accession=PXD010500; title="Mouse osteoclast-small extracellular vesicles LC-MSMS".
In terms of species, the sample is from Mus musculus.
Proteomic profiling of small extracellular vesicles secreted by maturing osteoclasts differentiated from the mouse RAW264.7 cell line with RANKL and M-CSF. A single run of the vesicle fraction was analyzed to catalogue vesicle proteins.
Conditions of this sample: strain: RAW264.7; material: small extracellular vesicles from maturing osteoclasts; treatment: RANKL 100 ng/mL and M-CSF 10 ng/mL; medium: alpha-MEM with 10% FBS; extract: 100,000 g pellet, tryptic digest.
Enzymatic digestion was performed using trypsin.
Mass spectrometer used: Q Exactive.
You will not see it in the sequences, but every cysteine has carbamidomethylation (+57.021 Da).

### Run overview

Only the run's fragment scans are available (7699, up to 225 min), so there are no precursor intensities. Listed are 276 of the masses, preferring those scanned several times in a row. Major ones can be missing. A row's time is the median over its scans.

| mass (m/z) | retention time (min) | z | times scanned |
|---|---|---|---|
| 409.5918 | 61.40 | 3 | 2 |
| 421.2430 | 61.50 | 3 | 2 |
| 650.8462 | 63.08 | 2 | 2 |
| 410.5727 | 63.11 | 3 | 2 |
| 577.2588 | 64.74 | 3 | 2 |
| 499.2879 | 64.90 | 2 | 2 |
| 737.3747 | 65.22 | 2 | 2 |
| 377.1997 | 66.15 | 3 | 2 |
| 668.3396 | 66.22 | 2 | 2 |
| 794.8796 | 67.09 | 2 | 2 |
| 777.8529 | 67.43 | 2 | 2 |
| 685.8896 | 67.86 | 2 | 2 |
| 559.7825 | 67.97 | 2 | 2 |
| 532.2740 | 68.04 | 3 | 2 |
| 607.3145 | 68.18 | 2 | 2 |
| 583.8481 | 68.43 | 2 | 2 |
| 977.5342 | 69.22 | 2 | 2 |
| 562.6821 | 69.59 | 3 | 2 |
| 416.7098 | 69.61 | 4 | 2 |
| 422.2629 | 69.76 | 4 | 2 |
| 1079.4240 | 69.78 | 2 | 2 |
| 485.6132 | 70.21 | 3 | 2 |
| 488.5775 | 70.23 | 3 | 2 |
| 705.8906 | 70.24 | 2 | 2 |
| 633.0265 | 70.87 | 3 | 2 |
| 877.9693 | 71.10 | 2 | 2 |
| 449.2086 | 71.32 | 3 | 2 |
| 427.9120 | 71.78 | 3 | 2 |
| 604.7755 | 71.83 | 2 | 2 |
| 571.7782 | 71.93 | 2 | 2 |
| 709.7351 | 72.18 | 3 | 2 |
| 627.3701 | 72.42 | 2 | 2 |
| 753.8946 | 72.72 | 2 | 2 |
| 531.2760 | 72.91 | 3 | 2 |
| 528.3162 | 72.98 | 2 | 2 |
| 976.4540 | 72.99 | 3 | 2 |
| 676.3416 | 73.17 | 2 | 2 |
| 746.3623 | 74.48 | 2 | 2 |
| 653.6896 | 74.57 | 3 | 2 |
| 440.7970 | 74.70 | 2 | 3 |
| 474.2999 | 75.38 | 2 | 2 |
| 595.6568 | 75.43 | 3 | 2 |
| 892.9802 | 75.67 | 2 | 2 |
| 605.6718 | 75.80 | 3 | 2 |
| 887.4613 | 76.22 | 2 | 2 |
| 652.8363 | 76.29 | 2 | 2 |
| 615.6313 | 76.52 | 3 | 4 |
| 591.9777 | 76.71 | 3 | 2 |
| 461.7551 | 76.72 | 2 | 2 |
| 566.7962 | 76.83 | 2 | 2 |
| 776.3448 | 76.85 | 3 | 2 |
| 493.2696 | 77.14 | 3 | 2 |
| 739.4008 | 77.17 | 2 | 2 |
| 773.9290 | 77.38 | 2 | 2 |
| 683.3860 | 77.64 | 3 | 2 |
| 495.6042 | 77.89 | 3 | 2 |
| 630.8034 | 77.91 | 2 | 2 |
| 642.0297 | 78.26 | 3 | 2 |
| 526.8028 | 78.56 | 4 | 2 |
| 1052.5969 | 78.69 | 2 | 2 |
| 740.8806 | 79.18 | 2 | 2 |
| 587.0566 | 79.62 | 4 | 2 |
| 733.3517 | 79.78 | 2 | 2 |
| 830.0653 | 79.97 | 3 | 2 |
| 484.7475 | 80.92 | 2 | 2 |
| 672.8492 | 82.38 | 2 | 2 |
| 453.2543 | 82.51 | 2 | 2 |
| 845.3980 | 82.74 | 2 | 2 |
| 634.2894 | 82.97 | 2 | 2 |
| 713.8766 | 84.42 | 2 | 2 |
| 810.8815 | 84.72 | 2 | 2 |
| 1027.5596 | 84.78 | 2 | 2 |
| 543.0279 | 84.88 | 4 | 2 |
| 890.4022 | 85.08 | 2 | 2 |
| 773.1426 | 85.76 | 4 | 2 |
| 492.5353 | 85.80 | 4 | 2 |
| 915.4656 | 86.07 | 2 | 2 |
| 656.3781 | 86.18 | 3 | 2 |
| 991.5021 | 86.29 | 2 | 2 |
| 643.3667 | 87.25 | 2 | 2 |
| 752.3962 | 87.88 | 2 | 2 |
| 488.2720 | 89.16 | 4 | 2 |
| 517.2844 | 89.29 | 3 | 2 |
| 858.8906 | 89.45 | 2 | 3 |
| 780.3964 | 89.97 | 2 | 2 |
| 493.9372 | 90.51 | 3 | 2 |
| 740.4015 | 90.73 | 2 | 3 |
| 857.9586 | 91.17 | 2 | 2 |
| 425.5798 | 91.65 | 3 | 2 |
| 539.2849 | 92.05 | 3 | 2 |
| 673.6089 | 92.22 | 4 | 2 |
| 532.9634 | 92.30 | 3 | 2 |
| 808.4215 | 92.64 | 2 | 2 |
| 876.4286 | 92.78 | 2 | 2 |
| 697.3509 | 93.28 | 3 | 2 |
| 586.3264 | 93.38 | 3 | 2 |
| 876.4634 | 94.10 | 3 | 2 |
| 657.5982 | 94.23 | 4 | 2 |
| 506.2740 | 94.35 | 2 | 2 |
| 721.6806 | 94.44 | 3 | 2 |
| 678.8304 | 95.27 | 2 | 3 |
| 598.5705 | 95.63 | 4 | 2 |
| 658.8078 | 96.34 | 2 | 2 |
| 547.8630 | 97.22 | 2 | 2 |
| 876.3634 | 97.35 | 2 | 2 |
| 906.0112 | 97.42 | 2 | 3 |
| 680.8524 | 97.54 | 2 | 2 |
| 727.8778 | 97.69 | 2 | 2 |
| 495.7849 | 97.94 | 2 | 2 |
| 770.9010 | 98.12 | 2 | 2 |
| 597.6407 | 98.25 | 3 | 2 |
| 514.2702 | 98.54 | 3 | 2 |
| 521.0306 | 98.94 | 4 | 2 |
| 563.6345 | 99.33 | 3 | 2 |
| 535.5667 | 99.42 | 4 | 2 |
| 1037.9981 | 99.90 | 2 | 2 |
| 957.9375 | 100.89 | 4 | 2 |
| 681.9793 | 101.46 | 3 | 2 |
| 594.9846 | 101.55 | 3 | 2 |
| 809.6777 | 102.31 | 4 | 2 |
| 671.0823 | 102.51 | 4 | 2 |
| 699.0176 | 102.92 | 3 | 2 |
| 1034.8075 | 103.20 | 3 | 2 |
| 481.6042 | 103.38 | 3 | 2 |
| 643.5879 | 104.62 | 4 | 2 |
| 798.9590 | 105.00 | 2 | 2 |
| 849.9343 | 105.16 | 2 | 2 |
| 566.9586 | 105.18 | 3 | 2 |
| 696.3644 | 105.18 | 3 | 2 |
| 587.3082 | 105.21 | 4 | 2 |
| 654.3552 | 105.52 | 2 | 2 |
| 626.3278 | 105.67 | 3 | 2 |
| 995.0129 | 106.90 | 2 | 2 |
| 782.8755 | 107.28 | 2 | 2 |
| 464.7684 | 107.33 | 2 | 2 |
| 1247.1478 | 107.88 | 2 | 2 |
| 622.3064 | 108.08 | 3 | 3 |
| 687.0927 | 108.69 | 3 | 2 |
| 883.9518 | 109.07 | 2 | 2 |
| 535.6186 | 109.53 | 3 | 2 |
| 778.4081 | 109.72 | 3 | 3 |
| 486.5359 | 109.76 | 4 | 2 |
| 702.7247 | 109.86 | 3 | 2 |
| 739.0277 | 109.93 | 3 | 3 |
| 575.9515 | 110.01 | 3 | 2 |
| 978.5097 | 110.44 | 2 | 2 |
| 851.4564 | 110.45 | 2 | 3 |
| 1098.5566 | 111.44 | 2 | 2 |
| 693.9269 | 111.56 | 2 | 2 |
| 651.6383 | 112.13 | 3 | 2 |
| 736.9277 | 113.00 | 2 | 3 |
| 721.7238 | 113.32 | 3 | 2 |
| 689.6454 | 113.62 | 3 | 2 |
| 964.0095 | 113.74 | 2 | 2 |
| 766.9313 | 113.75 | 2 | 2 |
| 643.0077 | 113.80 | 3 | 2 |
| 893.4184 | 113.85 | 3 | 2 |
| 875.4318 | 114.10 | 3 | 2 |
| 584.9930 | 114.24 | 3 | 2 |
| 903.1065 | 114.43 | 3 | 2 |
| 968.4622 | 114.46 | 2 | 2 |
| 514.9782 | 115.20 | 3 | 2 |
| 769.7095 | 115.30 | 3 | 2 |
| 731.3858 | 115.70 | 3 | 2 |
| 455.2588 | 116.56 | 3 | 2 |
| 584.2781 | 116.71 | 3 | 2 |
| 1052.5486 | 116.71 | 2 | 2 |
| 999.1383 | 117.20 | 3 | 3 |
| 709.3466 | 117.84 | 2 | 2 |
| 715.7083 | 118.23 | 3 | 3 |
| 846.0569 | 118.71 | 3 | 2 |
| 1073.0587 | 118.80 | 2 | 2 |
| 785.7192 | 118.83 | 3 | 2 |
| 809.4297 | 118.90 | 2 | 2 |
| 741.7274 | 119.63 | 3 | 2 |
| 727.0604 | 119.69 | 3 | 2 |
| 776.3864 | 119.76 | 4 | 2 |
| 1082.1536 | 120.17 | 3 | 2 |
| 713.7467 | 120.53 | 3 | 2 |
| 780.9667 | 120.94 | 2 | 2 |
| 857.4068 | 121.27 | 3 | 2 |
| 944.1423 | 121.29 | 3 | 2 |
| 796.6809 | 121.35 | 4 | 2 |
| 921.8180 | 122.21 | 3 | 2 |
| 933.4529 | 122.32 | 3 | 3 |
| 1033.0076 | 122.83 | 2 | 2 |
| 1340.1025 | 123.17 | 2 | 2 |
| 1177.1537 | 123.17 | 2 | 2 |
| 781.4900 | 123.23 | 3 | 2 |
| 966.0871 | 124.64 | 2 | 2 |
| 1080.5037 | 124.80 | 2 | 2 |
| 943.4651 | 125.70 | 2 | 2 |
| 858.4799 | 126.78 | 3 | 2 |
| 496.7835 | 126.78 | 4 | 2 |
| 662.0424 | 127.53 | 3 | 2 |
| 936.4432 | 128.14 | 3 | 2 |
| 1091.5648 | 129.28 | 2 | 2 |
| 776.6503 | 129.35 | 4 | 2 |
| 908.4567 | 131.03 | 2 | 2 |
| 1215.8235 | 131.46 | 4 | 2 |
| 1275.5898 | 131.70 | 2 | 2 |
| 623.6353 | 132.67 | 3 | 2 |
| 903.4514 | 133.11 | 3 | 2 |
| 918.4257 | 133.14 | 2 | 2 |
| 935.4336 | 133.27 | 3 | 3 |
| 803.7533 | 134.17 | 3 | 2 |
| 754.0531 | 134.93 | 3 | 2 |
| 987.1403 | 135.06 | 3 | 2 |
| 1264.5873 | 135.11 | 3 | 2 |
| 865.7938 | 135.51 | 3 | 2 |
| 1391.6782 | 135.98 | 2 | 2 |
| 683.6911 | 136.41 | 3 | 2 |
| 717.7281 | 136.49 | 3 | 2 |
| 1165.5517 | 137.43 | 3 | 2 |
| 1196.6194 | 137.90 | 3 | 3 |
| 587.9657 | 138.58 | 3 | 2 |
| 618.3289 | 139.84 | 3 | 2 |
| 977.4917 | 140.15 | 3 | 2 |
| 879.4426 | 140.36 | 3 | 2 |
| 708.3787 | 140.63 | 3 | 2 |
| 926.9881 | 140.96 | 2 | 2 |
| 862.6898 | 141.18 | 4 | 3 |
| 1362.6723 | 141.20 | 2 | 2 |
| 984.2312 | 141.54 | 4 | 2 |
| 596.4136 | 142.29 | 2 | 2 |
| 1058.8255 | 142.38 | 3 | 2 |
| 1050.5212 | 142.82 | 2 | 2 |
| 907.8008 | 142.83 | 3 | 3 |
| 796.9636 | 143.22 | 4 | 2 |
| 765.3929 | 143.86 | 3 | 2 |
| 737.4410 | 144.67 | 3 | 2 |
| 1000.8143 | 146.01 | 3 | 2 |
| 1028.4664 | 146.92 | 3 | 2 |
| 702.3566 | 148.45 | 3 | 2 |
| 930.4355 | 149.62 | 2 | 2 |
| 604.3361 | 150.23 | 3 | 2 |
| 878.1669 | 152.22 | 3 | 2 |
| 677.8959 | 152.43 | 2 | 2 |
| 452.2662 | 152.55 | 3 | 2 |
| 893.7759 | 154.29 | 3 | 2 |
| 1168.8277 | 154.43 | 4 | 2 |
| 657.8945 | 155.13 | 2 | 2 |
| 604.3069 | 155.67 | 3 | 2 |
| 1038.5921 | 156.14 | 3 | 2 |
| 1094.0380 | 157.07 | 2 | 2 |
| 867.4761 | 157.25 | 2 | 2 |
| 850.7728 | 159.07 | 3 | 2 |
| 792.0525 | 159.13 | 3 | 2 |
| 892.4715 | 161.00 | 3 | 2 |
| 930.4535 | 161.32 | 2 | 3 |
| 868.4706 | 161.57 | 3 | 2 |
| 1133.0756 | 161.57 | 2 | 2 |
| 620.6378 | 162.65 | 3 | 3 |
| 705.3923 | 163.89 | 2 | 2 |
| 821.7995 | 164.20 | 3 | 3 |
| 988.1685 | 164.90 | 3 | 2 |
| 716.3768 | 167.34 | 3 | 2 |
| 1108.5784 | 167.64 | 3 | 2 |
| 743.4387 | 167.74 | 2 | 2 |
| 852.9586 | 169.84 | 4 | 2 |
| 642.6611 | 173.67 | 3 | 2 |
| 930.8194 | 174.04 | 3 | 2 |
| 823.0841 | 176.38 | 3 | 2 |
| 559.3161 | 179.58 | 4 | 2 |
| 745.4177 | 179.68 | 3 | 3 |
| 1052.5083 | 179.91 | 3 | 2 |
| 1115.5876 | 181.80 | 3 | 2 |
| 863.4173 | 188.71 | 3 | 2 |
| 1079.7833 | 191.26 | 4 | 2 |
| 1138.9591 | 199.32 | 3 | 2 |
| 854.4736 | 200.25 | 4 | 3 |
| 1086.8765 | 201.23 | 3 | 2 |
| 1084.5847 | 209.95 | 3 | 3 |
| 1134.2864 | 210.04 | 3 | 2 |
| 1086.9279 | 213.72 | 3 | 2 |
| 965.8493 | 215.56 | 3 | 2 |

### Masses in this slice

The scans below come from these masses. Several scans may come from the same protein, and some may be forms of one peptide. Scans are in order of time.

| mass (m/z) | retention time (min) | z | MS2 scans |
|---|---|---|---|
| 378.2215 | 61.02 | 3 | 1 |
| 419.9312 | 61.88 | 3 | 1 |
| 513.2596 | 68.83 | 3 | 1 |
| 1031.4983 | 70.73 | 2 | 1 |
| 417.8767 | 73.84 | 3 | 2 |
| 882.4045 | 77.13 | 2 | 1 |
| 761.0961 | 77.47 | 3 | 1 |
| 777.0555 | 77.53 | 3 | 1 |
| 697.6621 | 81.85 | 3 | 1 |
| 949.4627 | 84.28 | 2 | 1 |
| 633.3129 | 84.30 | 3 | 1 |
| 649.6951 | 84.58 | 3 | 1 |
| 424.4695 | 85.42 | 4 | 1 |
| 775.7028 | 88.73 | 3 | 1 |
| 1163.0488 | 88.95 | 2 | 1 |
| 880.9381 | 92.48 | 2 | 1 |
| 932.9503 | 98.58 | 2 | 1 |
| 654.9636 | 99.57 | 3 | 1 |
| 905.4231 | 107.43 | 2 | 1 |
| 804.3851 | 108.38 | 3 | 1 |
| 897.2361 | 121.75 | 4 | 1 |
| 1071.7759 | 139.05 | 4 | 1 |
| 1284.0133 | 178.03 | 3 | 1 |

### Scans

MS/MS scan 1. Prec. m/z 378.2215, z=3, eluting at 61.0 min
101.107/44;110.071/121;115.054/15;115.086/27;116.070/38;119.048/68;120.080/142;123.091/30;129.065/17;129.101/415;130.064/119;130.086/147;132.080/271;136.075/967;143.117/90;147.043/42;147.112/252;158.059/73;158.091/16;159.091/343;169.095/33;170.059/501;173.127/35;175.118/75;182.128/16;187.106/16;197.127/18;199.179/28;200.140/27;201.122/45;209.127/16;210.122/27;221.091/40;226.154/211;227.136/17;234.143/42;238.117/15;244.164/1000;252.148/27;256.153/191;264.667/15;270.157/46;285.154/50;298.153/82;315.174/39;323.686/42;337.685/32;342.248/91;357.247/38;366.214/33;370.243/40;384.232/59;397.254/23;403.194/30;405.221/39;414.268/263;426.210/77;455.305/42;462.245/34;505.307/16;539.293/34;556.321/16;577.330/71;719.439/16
Best candidate: WKAGLYGLPK (prob. 99%)
Marked peaks:
- y1+, 147.112
- y2+, 244.164
- y3+, 357.247
- y4+, 414.268
- y5+, 577.330
- b2++, 158.091
- b5+, 556.321
- y1-H2O+, 129.101
- y1-NH3+, 130.086
- y2-H2O+, 226.154
- y2-NH3+, 227.136
- b2-NH3+, 298.153
- b4-NH3+, 426.210
- b5-NH3+, 539.293
- internal AG, 129.065
- internal KA, 200.140
- internal YG, 221.091
- internal KAGL, 370.243
- immonium K, 101.107
- immonium Y, 136.075
- immonium W, 159.091

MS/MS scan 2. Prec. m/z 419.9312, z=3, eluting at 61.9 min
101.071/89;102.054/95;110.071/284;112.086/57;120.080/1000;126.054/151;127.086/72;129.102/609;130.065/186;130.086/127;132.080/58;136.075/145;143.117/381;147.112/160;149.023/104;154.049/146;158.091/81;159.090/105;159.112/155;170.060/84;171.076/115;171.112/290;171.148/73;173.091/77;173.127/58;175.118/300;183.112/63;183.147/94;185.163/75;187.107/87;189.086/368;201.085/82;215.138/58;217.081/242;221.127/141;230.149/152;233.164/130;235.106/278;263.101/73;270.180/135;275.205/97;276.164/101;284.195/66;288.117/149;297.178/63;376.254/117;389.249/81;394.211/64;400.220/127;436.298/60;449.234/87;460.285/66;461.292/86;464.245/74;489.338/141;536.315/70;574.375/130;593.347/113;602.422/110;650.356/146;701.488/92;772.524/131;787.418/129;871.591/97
Best candidate: SEAVVAVLLTKK (prob. 99%)
Marked peaks:
- y1+, 147.112
- y2+, 275.205
- y3+, 376.254
- y4+, 489.338
- y5+, 602.422
- y6+, 701.488
- y7+, 772.524
- y8+, 871.591
- y8++, 436.298
- b2+, 217.081
- b3+, 288.117
- y1-H2O+, 129.102
- y1-NH3+, 130.086
- a2+, 189.086
- internal AVV, 270.180
- internal AVL, 284.195
- immonium E, 102.054

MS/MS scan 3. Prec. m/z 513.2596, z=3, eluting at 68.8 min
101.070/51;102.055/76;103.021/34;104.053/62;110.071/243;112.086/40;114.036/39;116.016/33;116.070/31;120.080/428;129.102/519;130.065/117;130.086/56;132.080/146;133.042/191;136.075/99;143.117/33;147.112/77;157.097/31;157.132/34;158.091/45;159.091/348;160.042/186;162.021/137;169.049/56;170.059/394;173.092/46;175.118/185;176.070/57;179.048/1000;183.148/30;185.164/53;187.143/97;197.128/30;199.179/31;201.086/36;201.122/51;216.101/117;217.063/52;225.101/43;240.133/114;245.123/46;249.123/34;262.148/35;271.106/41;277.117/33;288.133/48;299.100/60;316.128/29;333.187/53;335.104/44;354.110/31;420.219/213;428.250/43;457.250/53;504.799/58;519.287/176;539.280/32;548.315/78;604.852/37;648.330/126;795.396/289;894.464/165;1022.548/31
Best candidate: WEAEKVFEVSASR (prob. 99%)
Marked peaks:
- y1+, 175.118
- y2+, 262.148
- y3+, 333.187
- y4+, 420.219
- y5+, 519.287
- y6+, 648.330
- y7+, 795.396
- y8+, 894.464
- b2+, 316.128
- y1-NH3+, 158.091
- y2-NH3+, 245.123
- a2+, 288.133
- internal AEKV, 428.250
- immonium E, 102.055
- immonium R-NH3, 112.086
- immonium F, 120.080
- immonium W, 159.091

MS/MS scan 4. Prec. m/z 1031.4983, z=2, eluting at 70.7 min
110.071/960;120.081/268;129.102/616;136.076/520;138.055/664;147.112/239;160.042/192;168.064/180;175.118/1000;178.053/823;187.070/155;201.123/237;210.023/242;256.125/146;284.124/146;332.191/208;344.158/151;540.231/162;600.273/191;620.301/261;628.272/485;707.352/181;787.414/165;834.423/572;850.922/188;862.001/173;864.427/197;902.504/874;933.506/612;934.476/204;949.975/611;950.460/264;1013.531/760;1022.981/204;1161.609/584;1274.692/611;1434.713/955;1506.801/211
Best candidate: YPTEHCIEVVTLQSTER (prob. 99%)
Marked peaks:
- y1+, 175.118
- y5+, 620.301
- y7+, 834.423
- y8+, 933.506
- y10+, 1161.609
- y11+, 1274.692
- y12+, 1434.713
- y14++, 850.922
- y16++, 949.975
- b5+, 628.272
- b3-H2O+, 344.158
- a5+, 600.273
- p-NH3++, 1022.981
- internal VT, 201.123
- immonium H, 110.071
- immonium Y, 136.076

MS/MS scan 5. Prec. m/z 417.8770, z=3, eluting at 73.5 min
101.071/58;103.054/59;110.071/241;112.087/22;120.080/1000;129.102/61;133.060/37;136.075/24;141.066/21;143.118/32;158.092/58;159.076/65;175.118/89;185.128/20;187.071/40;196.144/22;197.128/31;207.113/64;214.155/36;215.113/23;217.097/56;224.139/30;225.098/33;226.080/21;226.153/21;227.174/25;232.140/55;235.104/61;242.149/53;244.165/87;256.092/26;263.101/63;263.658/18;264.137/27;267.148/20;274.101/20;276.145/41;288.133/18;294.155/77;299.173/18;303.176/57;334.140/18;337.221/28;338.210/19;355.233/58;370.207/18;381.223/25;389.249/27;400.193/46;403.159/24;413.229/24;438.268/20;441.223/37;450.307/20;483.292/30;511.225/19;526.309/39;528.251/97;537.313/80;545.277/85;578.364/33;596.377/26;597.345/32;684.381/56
Best candidate: FDASFFGVHPK (prob. 99%)
Marked peaks:
- y2+, 244.165
- y3+, 381.223
- y5+, 537.313
- y6+, 684.381
- b2+, 263.101
- b3+, 334.140
- y1-H2O+, 129.102
- y2-H2O+, 226.153
- b4-H2O+, 403.159
- a2+, 235.104
- internal AS-H2O, 141.066
- internal AS, 159.076
- internal DA, 187.071
- internal DAS-H2O, 256.092
- internal DAS, 274.101
- internal GVH, 294.155
- internal FGVH, 441.223
- immonium H, 110.071
- immonium F, 120.080

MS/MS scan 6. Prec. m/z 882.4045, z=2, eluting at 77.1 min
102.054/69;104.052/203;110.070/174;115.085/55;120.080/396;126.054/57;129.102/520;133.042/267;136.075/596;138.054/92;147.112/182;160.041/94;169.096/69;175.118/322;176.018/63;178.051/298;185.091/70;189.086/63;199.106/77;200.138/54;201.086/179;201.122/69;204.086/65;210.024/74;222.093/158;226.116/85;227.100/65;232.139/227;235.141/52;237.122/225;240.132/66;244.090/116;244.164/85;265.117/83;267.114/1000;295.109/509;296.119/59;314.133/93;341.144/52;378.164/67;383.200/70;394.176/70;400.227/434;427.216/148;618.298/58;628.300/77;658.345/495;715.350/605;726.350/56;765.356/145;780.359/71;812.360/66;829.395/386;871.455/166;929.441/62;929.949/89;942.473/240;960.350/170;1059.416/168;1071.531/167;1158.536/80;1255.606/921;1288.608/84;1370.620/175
Best candidate: MYVDPSEINPSMPQR (prob. 99%)
Marked peaks:
- y1+, 175.118
- y3+, 400.227
- y5+, 618.298
- y6+, 715.350
- y7+, 829.395
- y8+, 942.473
- y10+, 1158.536
- y11+, 1255.606
- y11++, 628.300
- y12+, 1370.620
- b2+, 295.109
- b3+, 394.176
- y3-NH3+, 383.200
- y7-NH3+, 812.360
- y13-H2O++, 726.350
- a2+, 267.114
- internal PS, 185.091
- internal PQ, 226.116
- internal PSE-H2O, 296.119
- internal PSE, 314.133
- internal YVD, 378.164
- internal PSEI, 427.216
- immonium E, 102.054
- immonium M, 104.052
- immonium Y, 136.075

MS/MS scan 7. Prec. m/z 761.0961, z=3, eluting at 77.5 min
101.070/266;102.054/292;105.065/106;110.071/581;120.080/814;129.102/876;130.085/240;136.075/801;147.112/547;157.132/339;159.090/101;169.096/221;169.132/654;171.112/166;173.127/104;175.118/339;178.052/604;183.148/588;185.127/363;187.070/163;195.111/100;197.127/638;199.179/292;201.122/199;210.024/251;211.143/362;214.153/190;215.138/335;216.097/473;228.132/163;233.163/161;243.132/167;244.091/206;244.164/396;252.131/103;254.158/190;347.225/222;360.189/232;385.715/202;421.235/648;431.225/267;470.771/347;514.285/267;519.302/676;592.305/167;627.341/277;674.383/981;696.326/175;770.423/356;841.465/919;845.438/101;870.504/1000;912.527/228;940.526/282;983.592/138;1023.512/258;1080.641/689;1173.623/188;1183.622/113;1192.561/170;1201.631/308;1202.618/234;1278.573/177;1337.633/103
Best candidate: RPPPAPPGAVSSSPLPVPVYAPK (prob. 99%)
Marked peaks:
- y1+, 147.112
- y2+, 244.164
- y6+, 674.383
- y8+, 870.504
- y9+, 983.592
- y10+, 1080.641
- b2+, 254.158
- b5+, 519.302
- b8+, 770.423
- b8++, 385.715
- b9+, 841.465
- b9++, 421.235
- b10+, 940.526
- b10++, 470.771
- b11++, 514.285
- b13+, 1201.631
- y1-H2O+, 129.102
- y1-NH3+, 130.085
- b13-H2O+, 1183.622
- b13-H2O++, 592.305
- internal PA, 169.096
- internal PV-CO, 169.132
- internal AV, 171.112
- internal PL-CO, 183.148
- internal PP, 195.111
- internal PV, 197.127
- internal PL, 211.143
- internal GAV, 228.132
- internal PPG, 252.131
- internal PVY, 360.189
- internal PVYA, 431.225
- immonium Y, 136.075

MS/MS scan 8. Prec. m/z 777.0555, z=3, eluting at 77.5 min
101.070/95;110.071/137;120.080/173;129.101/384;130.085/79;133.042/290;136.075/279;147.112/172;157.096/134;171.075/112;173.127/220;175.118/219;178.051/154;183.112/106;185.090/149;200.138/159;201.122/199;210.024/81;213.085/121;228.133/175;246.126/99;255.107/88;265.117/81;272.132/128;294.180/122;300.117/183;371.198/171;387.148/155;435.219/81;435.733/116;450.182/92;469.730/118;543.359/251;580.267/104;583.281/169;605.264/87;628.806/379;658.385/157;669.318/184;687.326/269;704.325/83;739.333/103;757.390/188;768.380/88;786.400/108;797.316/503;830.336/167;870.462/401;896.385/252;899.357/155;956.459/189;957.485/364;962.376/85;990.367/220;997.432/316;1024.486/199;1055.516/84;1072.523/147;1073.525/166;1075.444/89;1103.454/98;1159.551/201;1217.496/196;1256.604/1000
Best candidate: EDKGTGVVTSVPSDSPDDLAALR (prob. 90%)
Marked peaks:
- y1+, 175.118
- y5+, 543.359
- y6+, 658.385
- y8+, 870.462
- y8++, 435.733
- y9+, 957.485
- y10+, 1072.523
- y11+, 1159.551
- y12+, 1256.604
- y12++, 628.806
- b7+, 687.326
- b8+, 786.400
- b7-H2O+, 669.318
- b8-H2O+, 768.380
- b9-H2O++, 435.219
- b10-H2O+, 956.459
- internal PSD, 300.117
- internal PSDS, 387.148
- y10+ iso1, 1073.525
Further peaks fit a co-eluting peptide: DRVPDSCCINITVGCGNDFK (3+, m/z 776.35): y1+ 147.112, b2+ 272.132, y2+ 294.180, y5+ 580.267, b5+ 583.281, y7+ 797.316, b7+ 830.336, y8+ 896.385, b8+ 990.367, y9+ 997.432, b9+ 1103.454, b10+ 1217.496

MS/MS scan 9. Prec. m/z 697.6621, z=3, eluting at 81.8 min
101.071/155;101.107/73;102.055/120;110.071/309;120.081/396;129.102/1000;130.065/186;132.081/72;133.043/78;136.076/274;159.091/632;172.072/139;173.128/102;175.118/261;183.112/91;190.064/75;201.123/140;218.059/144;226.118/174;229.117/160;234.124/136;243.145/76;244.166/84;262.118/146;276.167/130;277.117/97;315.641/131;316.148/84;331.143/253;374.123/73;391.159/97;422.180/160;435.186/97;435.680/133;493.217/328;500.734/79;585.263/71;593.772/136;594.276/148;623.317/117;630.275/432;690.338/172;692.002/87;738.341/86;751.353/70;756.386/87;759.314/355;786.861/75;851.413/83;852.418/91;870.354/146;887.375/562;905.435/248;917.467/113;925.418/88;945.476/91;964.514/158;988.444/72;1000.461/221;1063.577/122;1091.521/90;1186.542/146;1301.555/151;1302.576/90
Best candidate: KNFEASLDWLQEHACSR (prob. 99%)
Marked peaks:
- y1+, 175.118
- y3+, 422.180
- y4+, 493.217
- y5+, 630.275
- y5++, 315.641
- y6+, 759.314
- y7+, 887.375
- y8+, 1000.461
- y8++, 500.734
- y9+, 1186.542
- y9++, 593.772
- y10+, 1301.555
- y13++, 786.861
- b2+, 243.145
- b8+, 905.435
- b9+, 1091.521
- y7-NH3+, 870.354
- y7-H2O++, 435.186
- y7-NH3++, 435.680
- y9-NH3++, 585.263
- b2-NH3+, 226.118
- a1+, 101.107
- internal SL-CO, 173.128
- internal SL-H2O, 183.112
- internal SL, 201.123
- internal LD, 229.117
- internal NF-CO, 234.124
- internal NF, 262.118
- internal FE, 277.117
- internal SLD, 316.148
- internal NFE, 391.159
- immonium Q, 101.071
- immonium E, 102.055
- immonium H, 110.071
- immonium F, 120.081
- immonium C(cam), 133.043
- immonium W, 159.091
- y9++ iso1, 594.276

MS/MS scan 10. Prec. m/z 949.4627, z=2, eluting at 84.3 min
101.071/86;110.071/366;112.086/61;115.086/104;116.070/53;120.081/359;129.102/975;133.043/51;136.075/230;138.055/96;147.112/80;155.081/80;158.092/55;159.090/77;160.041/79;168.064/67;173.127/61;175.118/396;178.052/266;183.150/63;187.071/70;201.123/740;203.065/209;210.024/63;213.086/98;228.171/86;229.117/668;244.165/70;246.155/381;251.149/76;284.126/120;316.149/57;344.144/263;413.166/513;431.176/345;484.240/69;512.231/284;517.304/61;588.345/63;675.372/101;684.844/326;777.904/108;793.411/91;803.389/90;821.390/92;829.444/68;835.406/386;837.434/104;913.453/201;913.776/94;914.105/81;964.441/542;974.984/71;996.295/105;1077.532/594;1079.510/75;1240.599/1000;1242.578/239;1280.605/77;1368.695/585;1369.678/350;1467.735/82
Best candidate: DIDSVKYLECSALTQR (prob. 90%)
Marked peaks:
- y1+, 175.118
- y4+, 517.304
- y5+, 588.345
- y6+, 675.372
- y7+, 835.406
- y8+, 964.441
- y9+, 1077.532
- y10+, 1240.599
- y11+, 1368.695
- y11++, 684.844
- y12+, 1467.735
- y13++, 777.904
- b2+, 229.117
- b3+, 344.144
- b4+, 431.176
- b7+, 821.390
- y1-NH3+, 158.092
- b4-H2O+, 413.166
- b5-H2O+, 512.231
- b7-H2O+, 803.389
- a2+, 201.123
- a3+, 316.149
- a7+, 793.411
- internal DS, 203.065
- internal VK, 228.171
- immonium Q, 101.071
- immonium R-NH3, 112.086
- immonium C(cam), 133.043
- immonium Y, 136.075

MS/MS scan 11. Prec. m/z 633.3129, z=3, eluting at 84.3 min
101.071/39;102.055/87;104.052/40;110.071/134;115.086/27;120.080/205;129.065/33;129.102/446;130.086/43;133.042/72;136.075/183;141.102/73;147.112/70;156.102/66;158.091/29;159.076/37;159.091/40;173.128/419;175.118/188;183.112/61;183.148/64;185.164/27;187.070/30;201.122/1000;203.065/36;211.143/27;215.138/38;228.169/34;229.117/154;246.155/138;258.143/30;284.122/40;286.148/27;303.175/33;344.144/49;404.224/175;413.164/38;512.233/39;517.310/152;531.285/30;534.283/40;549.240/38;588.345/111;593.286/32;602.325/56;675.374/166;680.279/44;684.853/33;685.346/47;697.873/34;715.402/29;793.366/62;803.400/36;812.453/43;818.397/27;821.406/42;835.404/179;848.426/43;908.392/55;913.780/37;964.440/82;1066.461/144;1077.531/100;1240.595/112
Same neutral mass as scan 10, in a different charge state and at about the same time. Shared peaks include scan 10's y4+, y5+, y6+, y7+, y8+, y9+, y10+ and y11++.
Best candidate: DIDSVKYLECSALTQR (prob. 99%)
Marked peaks:
- y1+, 175.118
- y2+, 303.175
- y3+, 404.224
- y4+, 517.310
- y5+, 588.345
- y6+, 675.374
- y7+, 835.404
- y8+, 964.440
- y9+, 1077.531
- y10+, 1240.595
- y11++, 684.853
- b2+, 229.117
- b3+, 344.144
- b7+, 821.406
- y1-NH3+, 158.091
- y2-NH3+, 286.148
- b4-H2O+, 413.164
- b5-H2O+, 512.233
- b7-H2O+, 803.400
- a2+, 201.122
- internal SA, 159.076
- internal DS, 203.065
- internal LT, 215.138
- internal VK, 228.169
- immonium Q, 101.071
- immonium E, 102.055
- immonium C(cam), 133.042
- immonium Y, 136.075
Further peaks fit a co-eluting peptide: SLGTDLMNEMR (2+, m/z 633.80): b3+ 258.143, y4+ 549.240, y5+ 680.279, y6+ 793.366, y7+ 908.392, y9+ 1066.461

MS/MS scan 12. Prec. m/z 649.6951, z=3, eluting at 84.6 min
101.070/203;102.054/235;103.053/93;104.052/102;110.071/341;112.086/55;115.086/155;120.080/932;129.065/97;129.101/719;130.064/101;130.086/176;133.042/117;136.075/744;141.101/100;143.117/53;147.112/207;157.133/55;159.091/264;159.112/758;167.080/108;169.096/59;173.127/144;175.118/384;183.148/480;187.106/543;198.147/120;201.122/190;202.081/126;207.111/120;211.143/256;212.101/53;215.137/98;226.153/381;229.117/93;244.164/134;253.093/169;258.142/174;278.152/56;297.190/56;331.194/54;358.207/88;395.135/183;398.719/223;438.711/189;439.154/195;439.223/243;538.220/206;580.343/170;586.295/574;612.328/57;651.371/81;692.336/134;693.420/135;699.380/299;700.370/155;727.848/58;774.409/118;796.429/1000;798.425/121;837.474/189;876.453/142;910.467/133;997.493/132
Best candidate: SVAPKPISGLSNPLFYTR (prob. 99%)
Marked peaks:
- y1+, 175.118
- y3+, 439.223
- y4+, 586.295
- y5+, 699.380
- y6+, 796.429
- y6++, 398.719
- y7+, 910.467
- y8+, 997.493
- b2+, 187.106
- b3+, 258.142
- b6+, 580.343
- b7+, 693.420
- b9+, 837.474
- b2-H2O+, 169.096
- a2+, 159.112
- internal IS-CO, 173.127
- internal PI-CO, 183.148
- internal IS, 201.122
- internal SN, 202.081
- internal PI, 211.143
- internal NP, 212.101
- internal PK, 226.153
- internal APK, 297.190
- internal PLF, 358.207
- immonium R-NH3, 112.086
- immonium F, 120.080
- immonium Y, 136.075

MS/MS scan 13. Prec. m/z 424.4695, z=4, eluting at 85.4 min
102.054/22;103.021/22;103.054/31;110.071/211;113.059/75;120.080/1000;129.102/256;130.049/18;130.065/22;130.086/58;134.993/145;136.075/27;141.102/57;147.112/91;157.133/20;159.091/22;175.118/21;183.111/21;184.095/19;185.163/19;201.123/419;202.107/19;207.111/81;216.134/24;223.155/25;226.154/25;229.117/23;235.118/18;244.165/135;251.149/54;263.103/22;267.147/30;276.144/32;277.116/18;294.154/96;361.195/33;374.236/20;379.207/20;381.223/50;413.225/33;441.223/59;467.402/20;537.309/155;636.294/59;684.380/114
Relative to scan 5, this peptide measures about 443.24 Da heavier. The peaks in common include scan 5's y2+, y3+, y5+ and y6+.
Best candidate: DLSKFDASFFGVHPK (prob. 90%)
Marked peaks:
- y1+, 147.112
- y2+, 244.165
- y3+, 381.223
- y5+, 537.309
- y6+, 684.380
- b2+, 229.117
- y1-H2O+, 129.102
- y1-NH3+, 130.086
- y2-H2O+, 226.154
- a2+, 201.123
- internal SK, 216.134
- internal HP, 235.118
- internal FD, 263.103
- internal GVH, 294.154
- internal FGVH, 441.223
- immonium H, 110.071
- immonium F, 120.080

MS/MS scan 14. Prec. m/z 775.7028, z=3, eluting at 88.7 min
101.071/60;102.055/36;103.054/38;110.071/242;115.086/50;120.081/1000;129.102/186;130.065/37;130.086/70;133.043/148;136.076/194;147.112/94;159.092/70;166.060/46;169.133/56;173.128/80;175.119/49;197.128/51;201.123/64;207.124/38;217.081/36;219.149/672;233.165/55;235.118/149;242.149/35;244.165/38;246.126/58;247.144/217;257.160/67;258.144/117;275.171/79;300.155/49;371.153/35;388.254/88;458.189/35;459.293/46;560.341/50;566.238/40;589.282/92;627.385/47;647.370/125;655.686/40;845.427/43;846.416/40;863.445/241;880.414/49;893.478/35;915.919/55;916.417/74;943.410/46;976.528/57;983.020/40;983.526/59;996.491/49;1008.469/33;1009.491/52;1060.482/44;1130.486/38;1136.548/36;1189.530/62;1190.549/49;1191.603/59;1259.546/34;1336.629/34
Best candidate: FVFTPHMEAECLSESTALQK (prob. 99%)
Marked peaks:
- y1+, 147.112
- y2+, 275.171
- y3+, 388.254
- y4+, 459.293
- y5+, 560.341
- y6+, 647.370
- y8+, 863.445
- y9+, 976.528
- y10+, 1136.548
- y12+, 1336.629
- y16++, 915.919
- b2+, 247.144
- b9+, 1060.482
- b10+, 1189.530
- y1-H2O+, 129.102
- y1-NH3+, 130.086
- y2-H2O+, 257.160
- y2-NH3+, 258.144
- y8-H2O+, 845.427
- y8-NH3+, 846.416
- a2+, 219.149
- internal LS-CO, 173.128
- internal LS, 201.123
- internal PH-CO, 207.124
- internal SE, 217.081
- internal PH, 235.118
- internal LQ, 242.149
- internal PHMEA, 566.238
- immonium Q, 101.071
- immonium E, 102.055
- immonium H, 110.071
- immonium F, 120.081
- immonium C(cam), 133.043
- y16++ iso1, 916.417

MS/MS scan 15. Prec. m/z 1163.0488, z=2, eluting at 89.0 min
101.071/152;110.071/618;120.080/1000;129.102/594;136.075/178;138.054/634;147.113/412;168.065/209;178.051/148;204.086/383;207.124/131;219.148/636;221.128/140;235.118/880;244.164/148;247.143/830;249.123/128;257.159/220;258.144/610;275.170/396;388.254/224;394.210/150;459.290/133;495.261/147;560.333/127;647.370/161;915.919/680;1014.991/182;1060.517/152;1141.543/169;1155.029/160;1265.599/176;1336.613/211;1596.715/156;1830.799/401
Same neutral mass as scan 14, at another charge and at about the same time. Recurring here: that scan's b2+, y1+, y2+, y3+, y4+, y5+, y6+ and y16++.
Best candidate: FVFTPHMEAECLSESTALQK (prob. 99%)
Marked peaks:
- y1+, 147.113
- y2+, 275.170
- y3+, 388.254
- y4+, 459.290
- y5+, 560.333
- y6+, 647.370
- y11+, 1265.599
- y14+, 1596.715
- y16++, 915.919
- b2+, 247.143
- b3+, 394.210
- b4+, 495.261
- y1-H2O+, 129.102
- y2-H2O+, 257.159
- y2-NH3+, 258.144
- a2+, 219.148
- internal PH-CO, 207.124
- internal FT-CO, 221.128
- internal PH, 235.118
- internal FT, 249.123
- immonium Q, 101.071
- immonium H, 110.071
- immonium F, 120.080

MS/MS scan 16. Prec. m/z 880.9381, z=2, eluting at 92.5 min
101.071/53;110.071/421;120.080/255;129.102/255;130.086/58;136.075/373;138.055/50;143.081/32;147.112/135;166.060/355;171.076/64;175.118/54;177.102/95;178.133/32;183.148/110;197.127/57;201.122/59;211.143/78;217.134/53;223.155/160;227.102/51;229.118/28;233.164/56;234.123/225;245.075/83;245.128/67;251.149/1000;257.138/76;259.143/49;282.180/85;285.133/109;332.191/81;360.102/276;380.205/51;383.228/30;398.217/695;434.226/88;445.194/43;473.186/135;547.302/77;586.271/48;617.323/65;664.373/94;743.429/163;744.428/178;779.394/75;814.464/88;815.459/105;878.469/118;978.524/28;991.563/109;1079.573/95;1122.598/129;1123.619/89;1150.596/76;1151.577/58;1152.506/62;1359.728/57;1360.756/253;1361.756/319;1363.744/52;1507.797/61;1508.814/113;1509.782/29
Best candidate: GFYDGVMLVDGFKGQK (prob. 90%)
Marked peaks:
- y1+, 147.112
- y3+, 332.191
- y6+, 664.373
- y7+, 779.394
- y8+, 878.469
- y9+, 991.563
- y10+, 1122.598
- y1-H2O+, 129.102
- y1-NH3+, 130.086
- a2+, 177.102
- immonium Q, 101.071
- immonium F, 120.080
- immonium Y, 136.075

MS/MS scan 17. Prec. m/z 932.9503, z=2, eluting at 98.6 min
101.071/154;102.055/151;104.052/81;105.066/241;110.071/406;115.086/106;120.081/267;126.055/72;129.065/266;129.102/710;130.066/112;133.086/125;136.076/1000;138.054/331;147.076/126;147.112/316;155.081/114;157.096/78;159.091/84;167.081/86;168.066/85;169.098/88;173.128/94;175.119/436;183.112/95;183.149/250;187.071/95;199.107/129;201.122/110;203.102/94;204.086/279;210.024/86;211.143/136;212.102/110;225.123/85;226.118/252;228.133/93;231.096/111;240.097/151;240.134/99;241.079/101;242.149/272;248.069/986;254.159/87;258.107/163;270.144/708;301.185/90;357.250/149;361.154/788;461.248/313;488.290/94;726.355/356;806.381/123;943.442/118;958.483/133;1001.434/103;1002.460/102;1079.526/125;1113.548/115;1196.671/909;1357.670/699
Best candidate: SCLFPFGLHCTGMPIK (prob. 99%)
Marked peaks:
- y1+, 147.112
- y3+, 357.250
- y4+, 488.290
- y7+, 806.381
- y8+, 943.442
- y10+, 1113.548
- y12+, 1357.670
- b2+, 248.069
- b3+, 361.154
- y1-H2O+, 129.102
- immonium M, 104.052
- immonium H, 110.071
- immonium F, 120.081

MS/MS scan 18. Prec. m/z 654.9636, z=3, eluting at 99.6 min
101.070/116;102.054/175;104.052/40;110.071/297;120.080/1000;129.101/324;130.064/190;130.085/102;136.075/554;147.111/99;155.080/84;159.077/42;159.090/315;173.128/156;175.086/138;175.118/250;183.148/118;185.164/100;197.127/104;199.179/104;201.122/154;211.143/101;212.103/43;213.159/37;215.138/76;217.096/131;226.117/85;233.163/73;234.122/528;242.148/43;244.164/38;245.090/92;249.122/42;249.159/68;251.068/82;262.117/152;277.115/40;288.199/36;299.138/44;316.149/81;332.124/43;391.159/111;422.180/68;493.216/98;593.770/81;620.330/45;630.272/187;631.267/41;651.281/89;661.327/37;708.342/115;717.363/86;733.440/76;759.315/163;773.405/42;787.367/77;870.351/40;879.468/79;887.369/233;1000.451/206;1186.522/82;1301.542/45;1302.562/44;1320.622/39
Relative to scan 9, the neutral mass is about 128.10 Da lighter. The peaks in common include scan 9's y4+, y5+, y6+, y7+, y8+, y9+, y9++ and y10+.
Best candidate: NFEASLDWLQEHACSR (prob. 99%)
Marked peaks:
- y1+, 175.118
- y3+, 422.180
- y4+, 493.216
- y5+, 630.272
- y6+, 759.315
- y7+, 887.369
- y8+, 1000.451
- y9+, 1186.522
- y9++, 593.770
- y10+, 1301.542
- y10++, 651.281
- b2+, 262.117
- b3+, 391.159
- y7-NH3+, 870.351
- b2-NH3+, 245.090
- a2+, 234.122
- internal AS, 159.077
- internal SL-CO, 173.128
- internal SL, 201.122
- internal LQ, 242.148
- internal FE-CO, 249.122
- internal FE, 277.115
- internal SLD, 316.149
- immonium Q, 101.070
- immonium E, 102.054
- immonium H, 110.071
- immonium F, 120.080
- immonium W, 159.090

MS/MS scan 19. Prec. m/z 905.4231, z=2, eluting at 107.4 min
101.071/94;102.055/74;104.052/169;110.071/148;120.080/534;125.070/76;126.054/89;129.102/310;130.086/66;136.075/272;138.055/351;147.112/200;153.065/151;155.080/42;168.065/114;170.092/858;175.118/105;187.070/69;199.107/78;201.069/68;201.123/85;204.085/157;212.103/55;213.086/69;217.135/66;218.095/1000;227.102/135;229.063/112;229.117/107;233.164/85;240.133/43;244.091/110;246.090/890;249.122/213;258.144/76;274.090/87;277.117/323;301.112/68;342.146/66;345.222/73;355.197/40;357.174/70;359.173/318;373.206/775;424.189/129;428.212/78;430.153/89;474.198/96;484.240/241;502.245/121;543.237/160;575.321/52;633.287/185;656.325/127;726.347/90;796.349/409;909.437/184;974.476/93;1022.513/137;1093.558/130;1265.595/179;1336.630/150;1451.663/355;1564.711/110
Best candidate: NMIDAGDALIYMEPEK (prob. 99%)
Marked peaks:
- y1+, 147.112
- y3+, 373.206
- y4+, 502.245
- y5+, 633.287
- y6+, 796.349
- y7+, 909.437
- y8+, 1022.513
- y9+, 1093.558
- y11+, 1265.595
- y12+, 1336.630
- y13+, 1451.663
- b2+, 246.090
- b3+, 359.173
- b4+, 474.198
- y1-H2O+, 129.102
- y1-NH3+, 130.086
- y2-H2O+, 258.144
- y3-H2O+, 355.197
- y4-H2O+, 484.240
- b2-NH3+, 229.063
- b3-NH3+, 342.146
- a2+, 218.095
- internal DA, 187.070
- internal EP-CO, 199.107
- internal ID-CO, 201.123
- internal EP, 227.102
- internal ID, 229.117
- internal DAG, 244.091
- internal IDAG, 357.174
- immonium E, 102.055
- immonium M, 104.052
- immonium Y, 136.075

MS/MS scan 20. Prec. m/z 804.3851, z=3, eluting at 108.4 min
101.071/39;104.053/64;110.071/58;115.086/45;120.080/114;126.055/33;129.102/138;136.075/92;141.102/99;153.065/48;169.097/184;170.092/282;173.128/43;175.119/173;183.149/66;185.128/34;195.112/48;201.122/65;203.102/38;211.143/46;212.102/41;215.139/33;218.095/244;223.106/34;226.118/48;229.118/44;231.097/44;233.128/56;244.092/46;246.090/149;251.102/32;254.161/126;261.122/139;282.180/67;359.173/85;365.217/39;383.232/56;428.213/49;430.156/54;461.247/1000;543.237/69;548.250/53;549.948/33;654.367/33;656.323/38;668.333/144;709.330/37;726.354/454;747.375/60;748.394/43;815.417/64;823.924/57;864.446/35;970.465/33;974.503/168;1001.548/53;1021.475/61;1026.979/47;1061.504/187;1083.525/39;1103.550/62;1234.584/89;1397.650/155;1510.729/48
Compared with scan 19, the neutral mass is about 601.30 Da heavier. Recurring here: scan 19's b2+ and b3+. Shifted by that mass: scan 19's y3+ to 974.503 (y8+ here), y4+ to 1103.550 (y9+ here), y5+ to 1234.584 (y10+ here), y6+ to 1397.650 (y11+ here), y7+ to 1510.729 (y12+ here).
Best candidate: NMIDAGDALIYMEPEKQVMSR (prob. 90%)
Marked peaks:
- y1+, 175.119
- y8+, 974.503
- y9+, 1103.550
- y10+, 1234.584
- y11+, 1397.650
- y12+, 1510.729
- y18++, 1026.979
- y19++, 1083.525
- b2+, 246.090
- b3+, 359.173
- a2+, 218.095
- internal DAG, 244.092
- immonium Q, 101.071
- immonium M, 104.053
- immonium Y, 136.075

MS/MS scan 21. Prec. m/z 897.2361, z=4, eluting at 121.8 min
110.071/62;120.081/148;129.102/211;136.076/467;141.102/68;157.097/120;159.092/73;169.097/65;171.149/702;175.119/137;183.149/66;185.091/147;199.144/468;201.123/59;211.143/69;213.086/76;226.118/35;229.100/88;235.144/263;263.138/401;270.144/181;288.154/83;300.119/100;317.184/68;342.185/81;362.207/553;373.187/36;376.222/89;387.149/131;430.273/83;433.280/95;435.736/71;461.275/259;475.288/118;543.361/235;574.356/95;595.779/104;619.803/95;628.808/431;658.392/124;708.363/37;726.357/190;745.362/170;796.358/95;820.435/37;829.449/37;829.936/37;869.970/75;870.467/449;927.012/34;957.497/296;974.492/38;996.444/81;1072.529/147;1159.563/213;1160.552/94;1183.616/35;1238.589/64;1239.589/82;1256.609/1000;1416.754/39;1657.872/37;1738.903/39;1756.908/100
Relative to scan 8, this peptide measures about 1256.77 Da heavier. The peaks in common include scan 8's y6+, y8+, y8++, y9+, y10+, y11+, y12+ and y12++.
Best candidate: VVYVLPMLTIKEDKGTGVVTSVPSDSPDDLAALR (prob. 90%)
Marked peaks:
- y1+, 175.119
- y4+, 430.273
- y5+, 543.361
- y6+, 658.392
- y8+, 870.467
- y8++, 435.736
- y9+, 957.497
- y10+, 1072.529
- y11+, 1159.563
- y12+, 1256.609
- y12++, 628.808
- b2+, 199.144
- b3+, 362.207
- b4+, 461.275
- b5+, 574.356
- y12-H2O+, 1238.589
- y12-NH3+, 1239.589
- y12-H2O++, 619.803
- a2+, 171.149
- a4+, 433.280
- internal GV-CO, 129.102
- internal GV, 157.097
- internal LP-CO, 183.149
- internal PS, 185.091
- internal VT, 201.123
- internal LP, 211.143
- internal PD, 213.086
- internal PM, 229.100
- internal VY-CO, 235.144
- internal VY, 263.138
- internal VTS-H2O, 270.144
- internal VTS, 288.154
- internal PSD, 300.119
- internal LPM, 342.185
- internal YVL, 376.222
- internal PSDS, 387.149
- internal VYVL, 475.288
- immonium Y, 136.076

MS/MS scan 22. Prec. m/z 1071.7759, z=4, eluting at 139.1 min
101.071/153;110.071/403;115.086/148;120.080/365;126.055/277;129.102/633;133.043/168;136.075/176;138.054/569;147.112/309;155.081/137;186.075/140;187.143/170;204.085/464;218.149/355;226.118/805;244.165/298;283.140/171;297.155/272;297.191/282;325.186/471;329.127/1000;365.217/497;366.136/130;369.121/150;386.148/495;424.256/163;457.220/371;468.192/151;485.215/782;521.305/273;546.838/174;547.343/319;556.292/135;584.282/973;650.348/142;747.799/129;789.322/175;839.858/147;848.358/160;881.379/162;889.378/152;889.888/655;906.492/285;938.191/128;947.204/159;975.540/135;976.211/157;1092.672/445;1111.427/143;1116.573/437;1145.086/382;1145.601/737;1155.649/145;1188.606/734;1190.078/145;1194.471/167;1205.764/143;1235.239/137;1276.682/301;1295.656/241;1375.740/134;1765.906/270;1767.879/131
Best candidate: CPAGVVPACHNSEDTVTISGPQAAVNEFVEQLKQEGVFAK (prob. 90%)
Marked peaks:
- y1+, 147.112
- y2+, 218.149
- y3+, 365.217
- y5+, 521.305
- y6+, 650.348
- y8+, 906.492
- y11+, 1276.682
- y12+, 1375.740
- y15+, 1765.906
- y20++, 1116.573
- y21++, 1145.086
- y22++, 1188.606
- y24++, 1295.656
- b3+, 329.127
- b4+, 386.148
- b5+, 485.215
- b6+, 584.282
- b14++, 747.799
- y1-H2O+, 129.102
- b15-H2O++, 789.322
- b17-H2O++, 889.378
- a1+, 133.043
- a5+, 457.220
- internal GP, 155.081
- internal PQ, 226.118
- internal GPQ, 283.140
- internal PQA, 297.155
- internal PAGV, 325.186
- internal PAGVV, 424.256
- immonium Q, 101.071
- immonium H, 110.071
- immonium F, 120.080

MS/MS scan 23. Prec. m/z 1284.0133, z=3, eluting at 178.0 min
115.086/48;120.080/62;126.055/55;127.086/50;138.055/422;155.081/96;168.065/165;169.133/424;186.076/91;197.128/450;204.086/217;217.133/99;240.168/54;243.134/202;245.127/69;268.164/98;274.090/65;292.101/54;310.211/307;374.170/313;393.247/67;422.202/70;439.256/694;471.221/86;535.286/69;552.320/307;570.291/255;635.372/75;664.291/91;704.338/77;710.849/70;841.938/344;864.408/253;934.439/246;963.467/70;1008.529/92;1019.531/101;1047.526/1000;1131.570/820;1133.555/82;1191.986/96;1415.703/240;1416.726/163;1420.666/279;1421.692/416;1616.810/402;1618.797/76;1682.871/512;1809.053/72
Best candidate: FGIRDDMVLPFEPVPVLEIPGIGNLPAVTVCDELK (prob. 90%)
Marked peaks:
- y5+, 664.291
- y7+, 864.408
- y8+, 963.467
- y10+, 1131.570
- y13+, 1415.703
- y16+, 1682.871
- y16++, 841.938
- y19++, 1019.531
- b6+, 704.338
- b8+, 934.439
- b9+, 1047.526
- b12+, 1420.666
- b12++, 710.849
- b14+, 1616.810
- internal PG-CO, 127.086
- internal PG, 155.081
- internal PV-CO, 169.133
- internal PV, 197.128
- internal PF-CO, 217.133
- internal LE, 243.134
- internal PF, 245.127
- internal IPG, 268.164
- internal VLP, 310.211
- internal PFE, 374.170
- internal PVPV, 393.247
- internal PFEP, 471.221
- internal PFEPV, 570.291
- internal PVPVLE, 635.372
- immonium F, 120.080

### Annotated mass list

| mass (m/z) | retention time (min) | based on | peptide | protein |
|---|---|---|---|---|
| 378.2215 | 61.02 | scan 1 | WKAGLYGLPK | Fasn |
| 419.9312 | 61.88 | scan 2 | SEAVVAVLLTKK | Fasn |
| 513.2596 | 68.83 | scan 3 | WEAEKVFEVSASR | Lars1 |
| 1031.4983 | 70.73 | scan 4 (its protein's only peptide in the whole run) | YPTEHCIEVVTLQSTER | Plaur (rests on one peptide) |
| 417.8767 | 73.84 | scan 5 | FDASFFGVHPK | Fasn |
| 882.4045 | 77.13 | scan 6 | MYVDPSEINPSMPQR | Plcg2 |
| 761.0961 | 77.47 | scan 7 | RPPPAPPGAVSSSPLPVPVYAPK | Adam8 |
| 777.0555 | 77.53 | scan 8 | EDKGTGVVTSVPSDSPDDLAALR | Lars1 |
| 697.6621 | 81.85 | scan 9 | KNFEASLDWLQEHACSR | Lars1 |
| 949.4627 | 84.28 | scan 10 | DIDSVKYLECSALTQR | Rac2 |
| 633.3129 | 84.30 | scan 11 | DIDSVKYLECSALTQR | Rac2 |
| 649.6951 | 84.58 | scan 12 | SVAPKPISGLSNPLFYTR | Adam8 |
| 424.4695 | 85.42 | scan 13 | DLSKFDASFFGVHPK | Fasn |
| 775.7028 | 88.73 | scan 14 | FVFTPHMEAECLSESTALQK | Fasn |
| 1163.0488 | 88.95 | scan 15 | FVFTPHMEAECLSESTALQK | Fasn |
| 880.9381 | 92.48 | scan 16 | GFYDGVMLVDGFKGQK | Lars1 |
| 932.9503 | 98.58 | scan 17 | SCLFPFGLHCTGMPIK | Lars1 |
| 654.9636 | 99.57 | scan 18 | NFEASLDWLQEHACSR | Lars1 |
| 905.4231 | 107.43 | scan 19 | NMIDAGDALIYMEPEK | Lars1 |
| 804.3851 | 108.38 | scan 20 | NMIDAGDALIYMEPEKQVMSR | Lars1 |
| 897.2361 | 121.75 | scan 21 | VVYVLPMLTIKEDKGTGVVTSVPSDSPDDLAALR | Lars1 |
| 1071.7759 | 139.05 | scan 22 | CPAGVVPACHNSEDTVTISGPQAAVNEFVEQLKQEGVFAK | Fasn |
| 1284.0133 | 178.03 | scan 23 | FGIRDDMVLPFEPVPVLEIPGIGNLPAVTVCDELK | Lars1 |

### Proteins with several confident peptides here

- Scans 1, 2, 5, 13, 14, 15 and 22: 6 peptides of Fatty acid synthase (Fasn, P19096). These scans cover residues 40-49, 56-70, 225-236, 634-673 and 1118-1137 of its 2504 residues.
- Scans 3, 8, 9, 16, 17, 18, 19, 20, 21 and 23: 10 peptides of Leucine--tRNA ligase, cytoplasmic (Lars1, Q8BMJ2). These scans cover residues 24-36, 85-100, 373-406, 418-452, 473-488, 499-519 and 561-577 of its 1178 residues.
- Scans 7 and 12: 2 peptides of Disintegrin and metalloproteinase domain-containing protein 8 (Adam8, Q05910). These scans cover residues 694-711 and 742-764 of its 826 residues.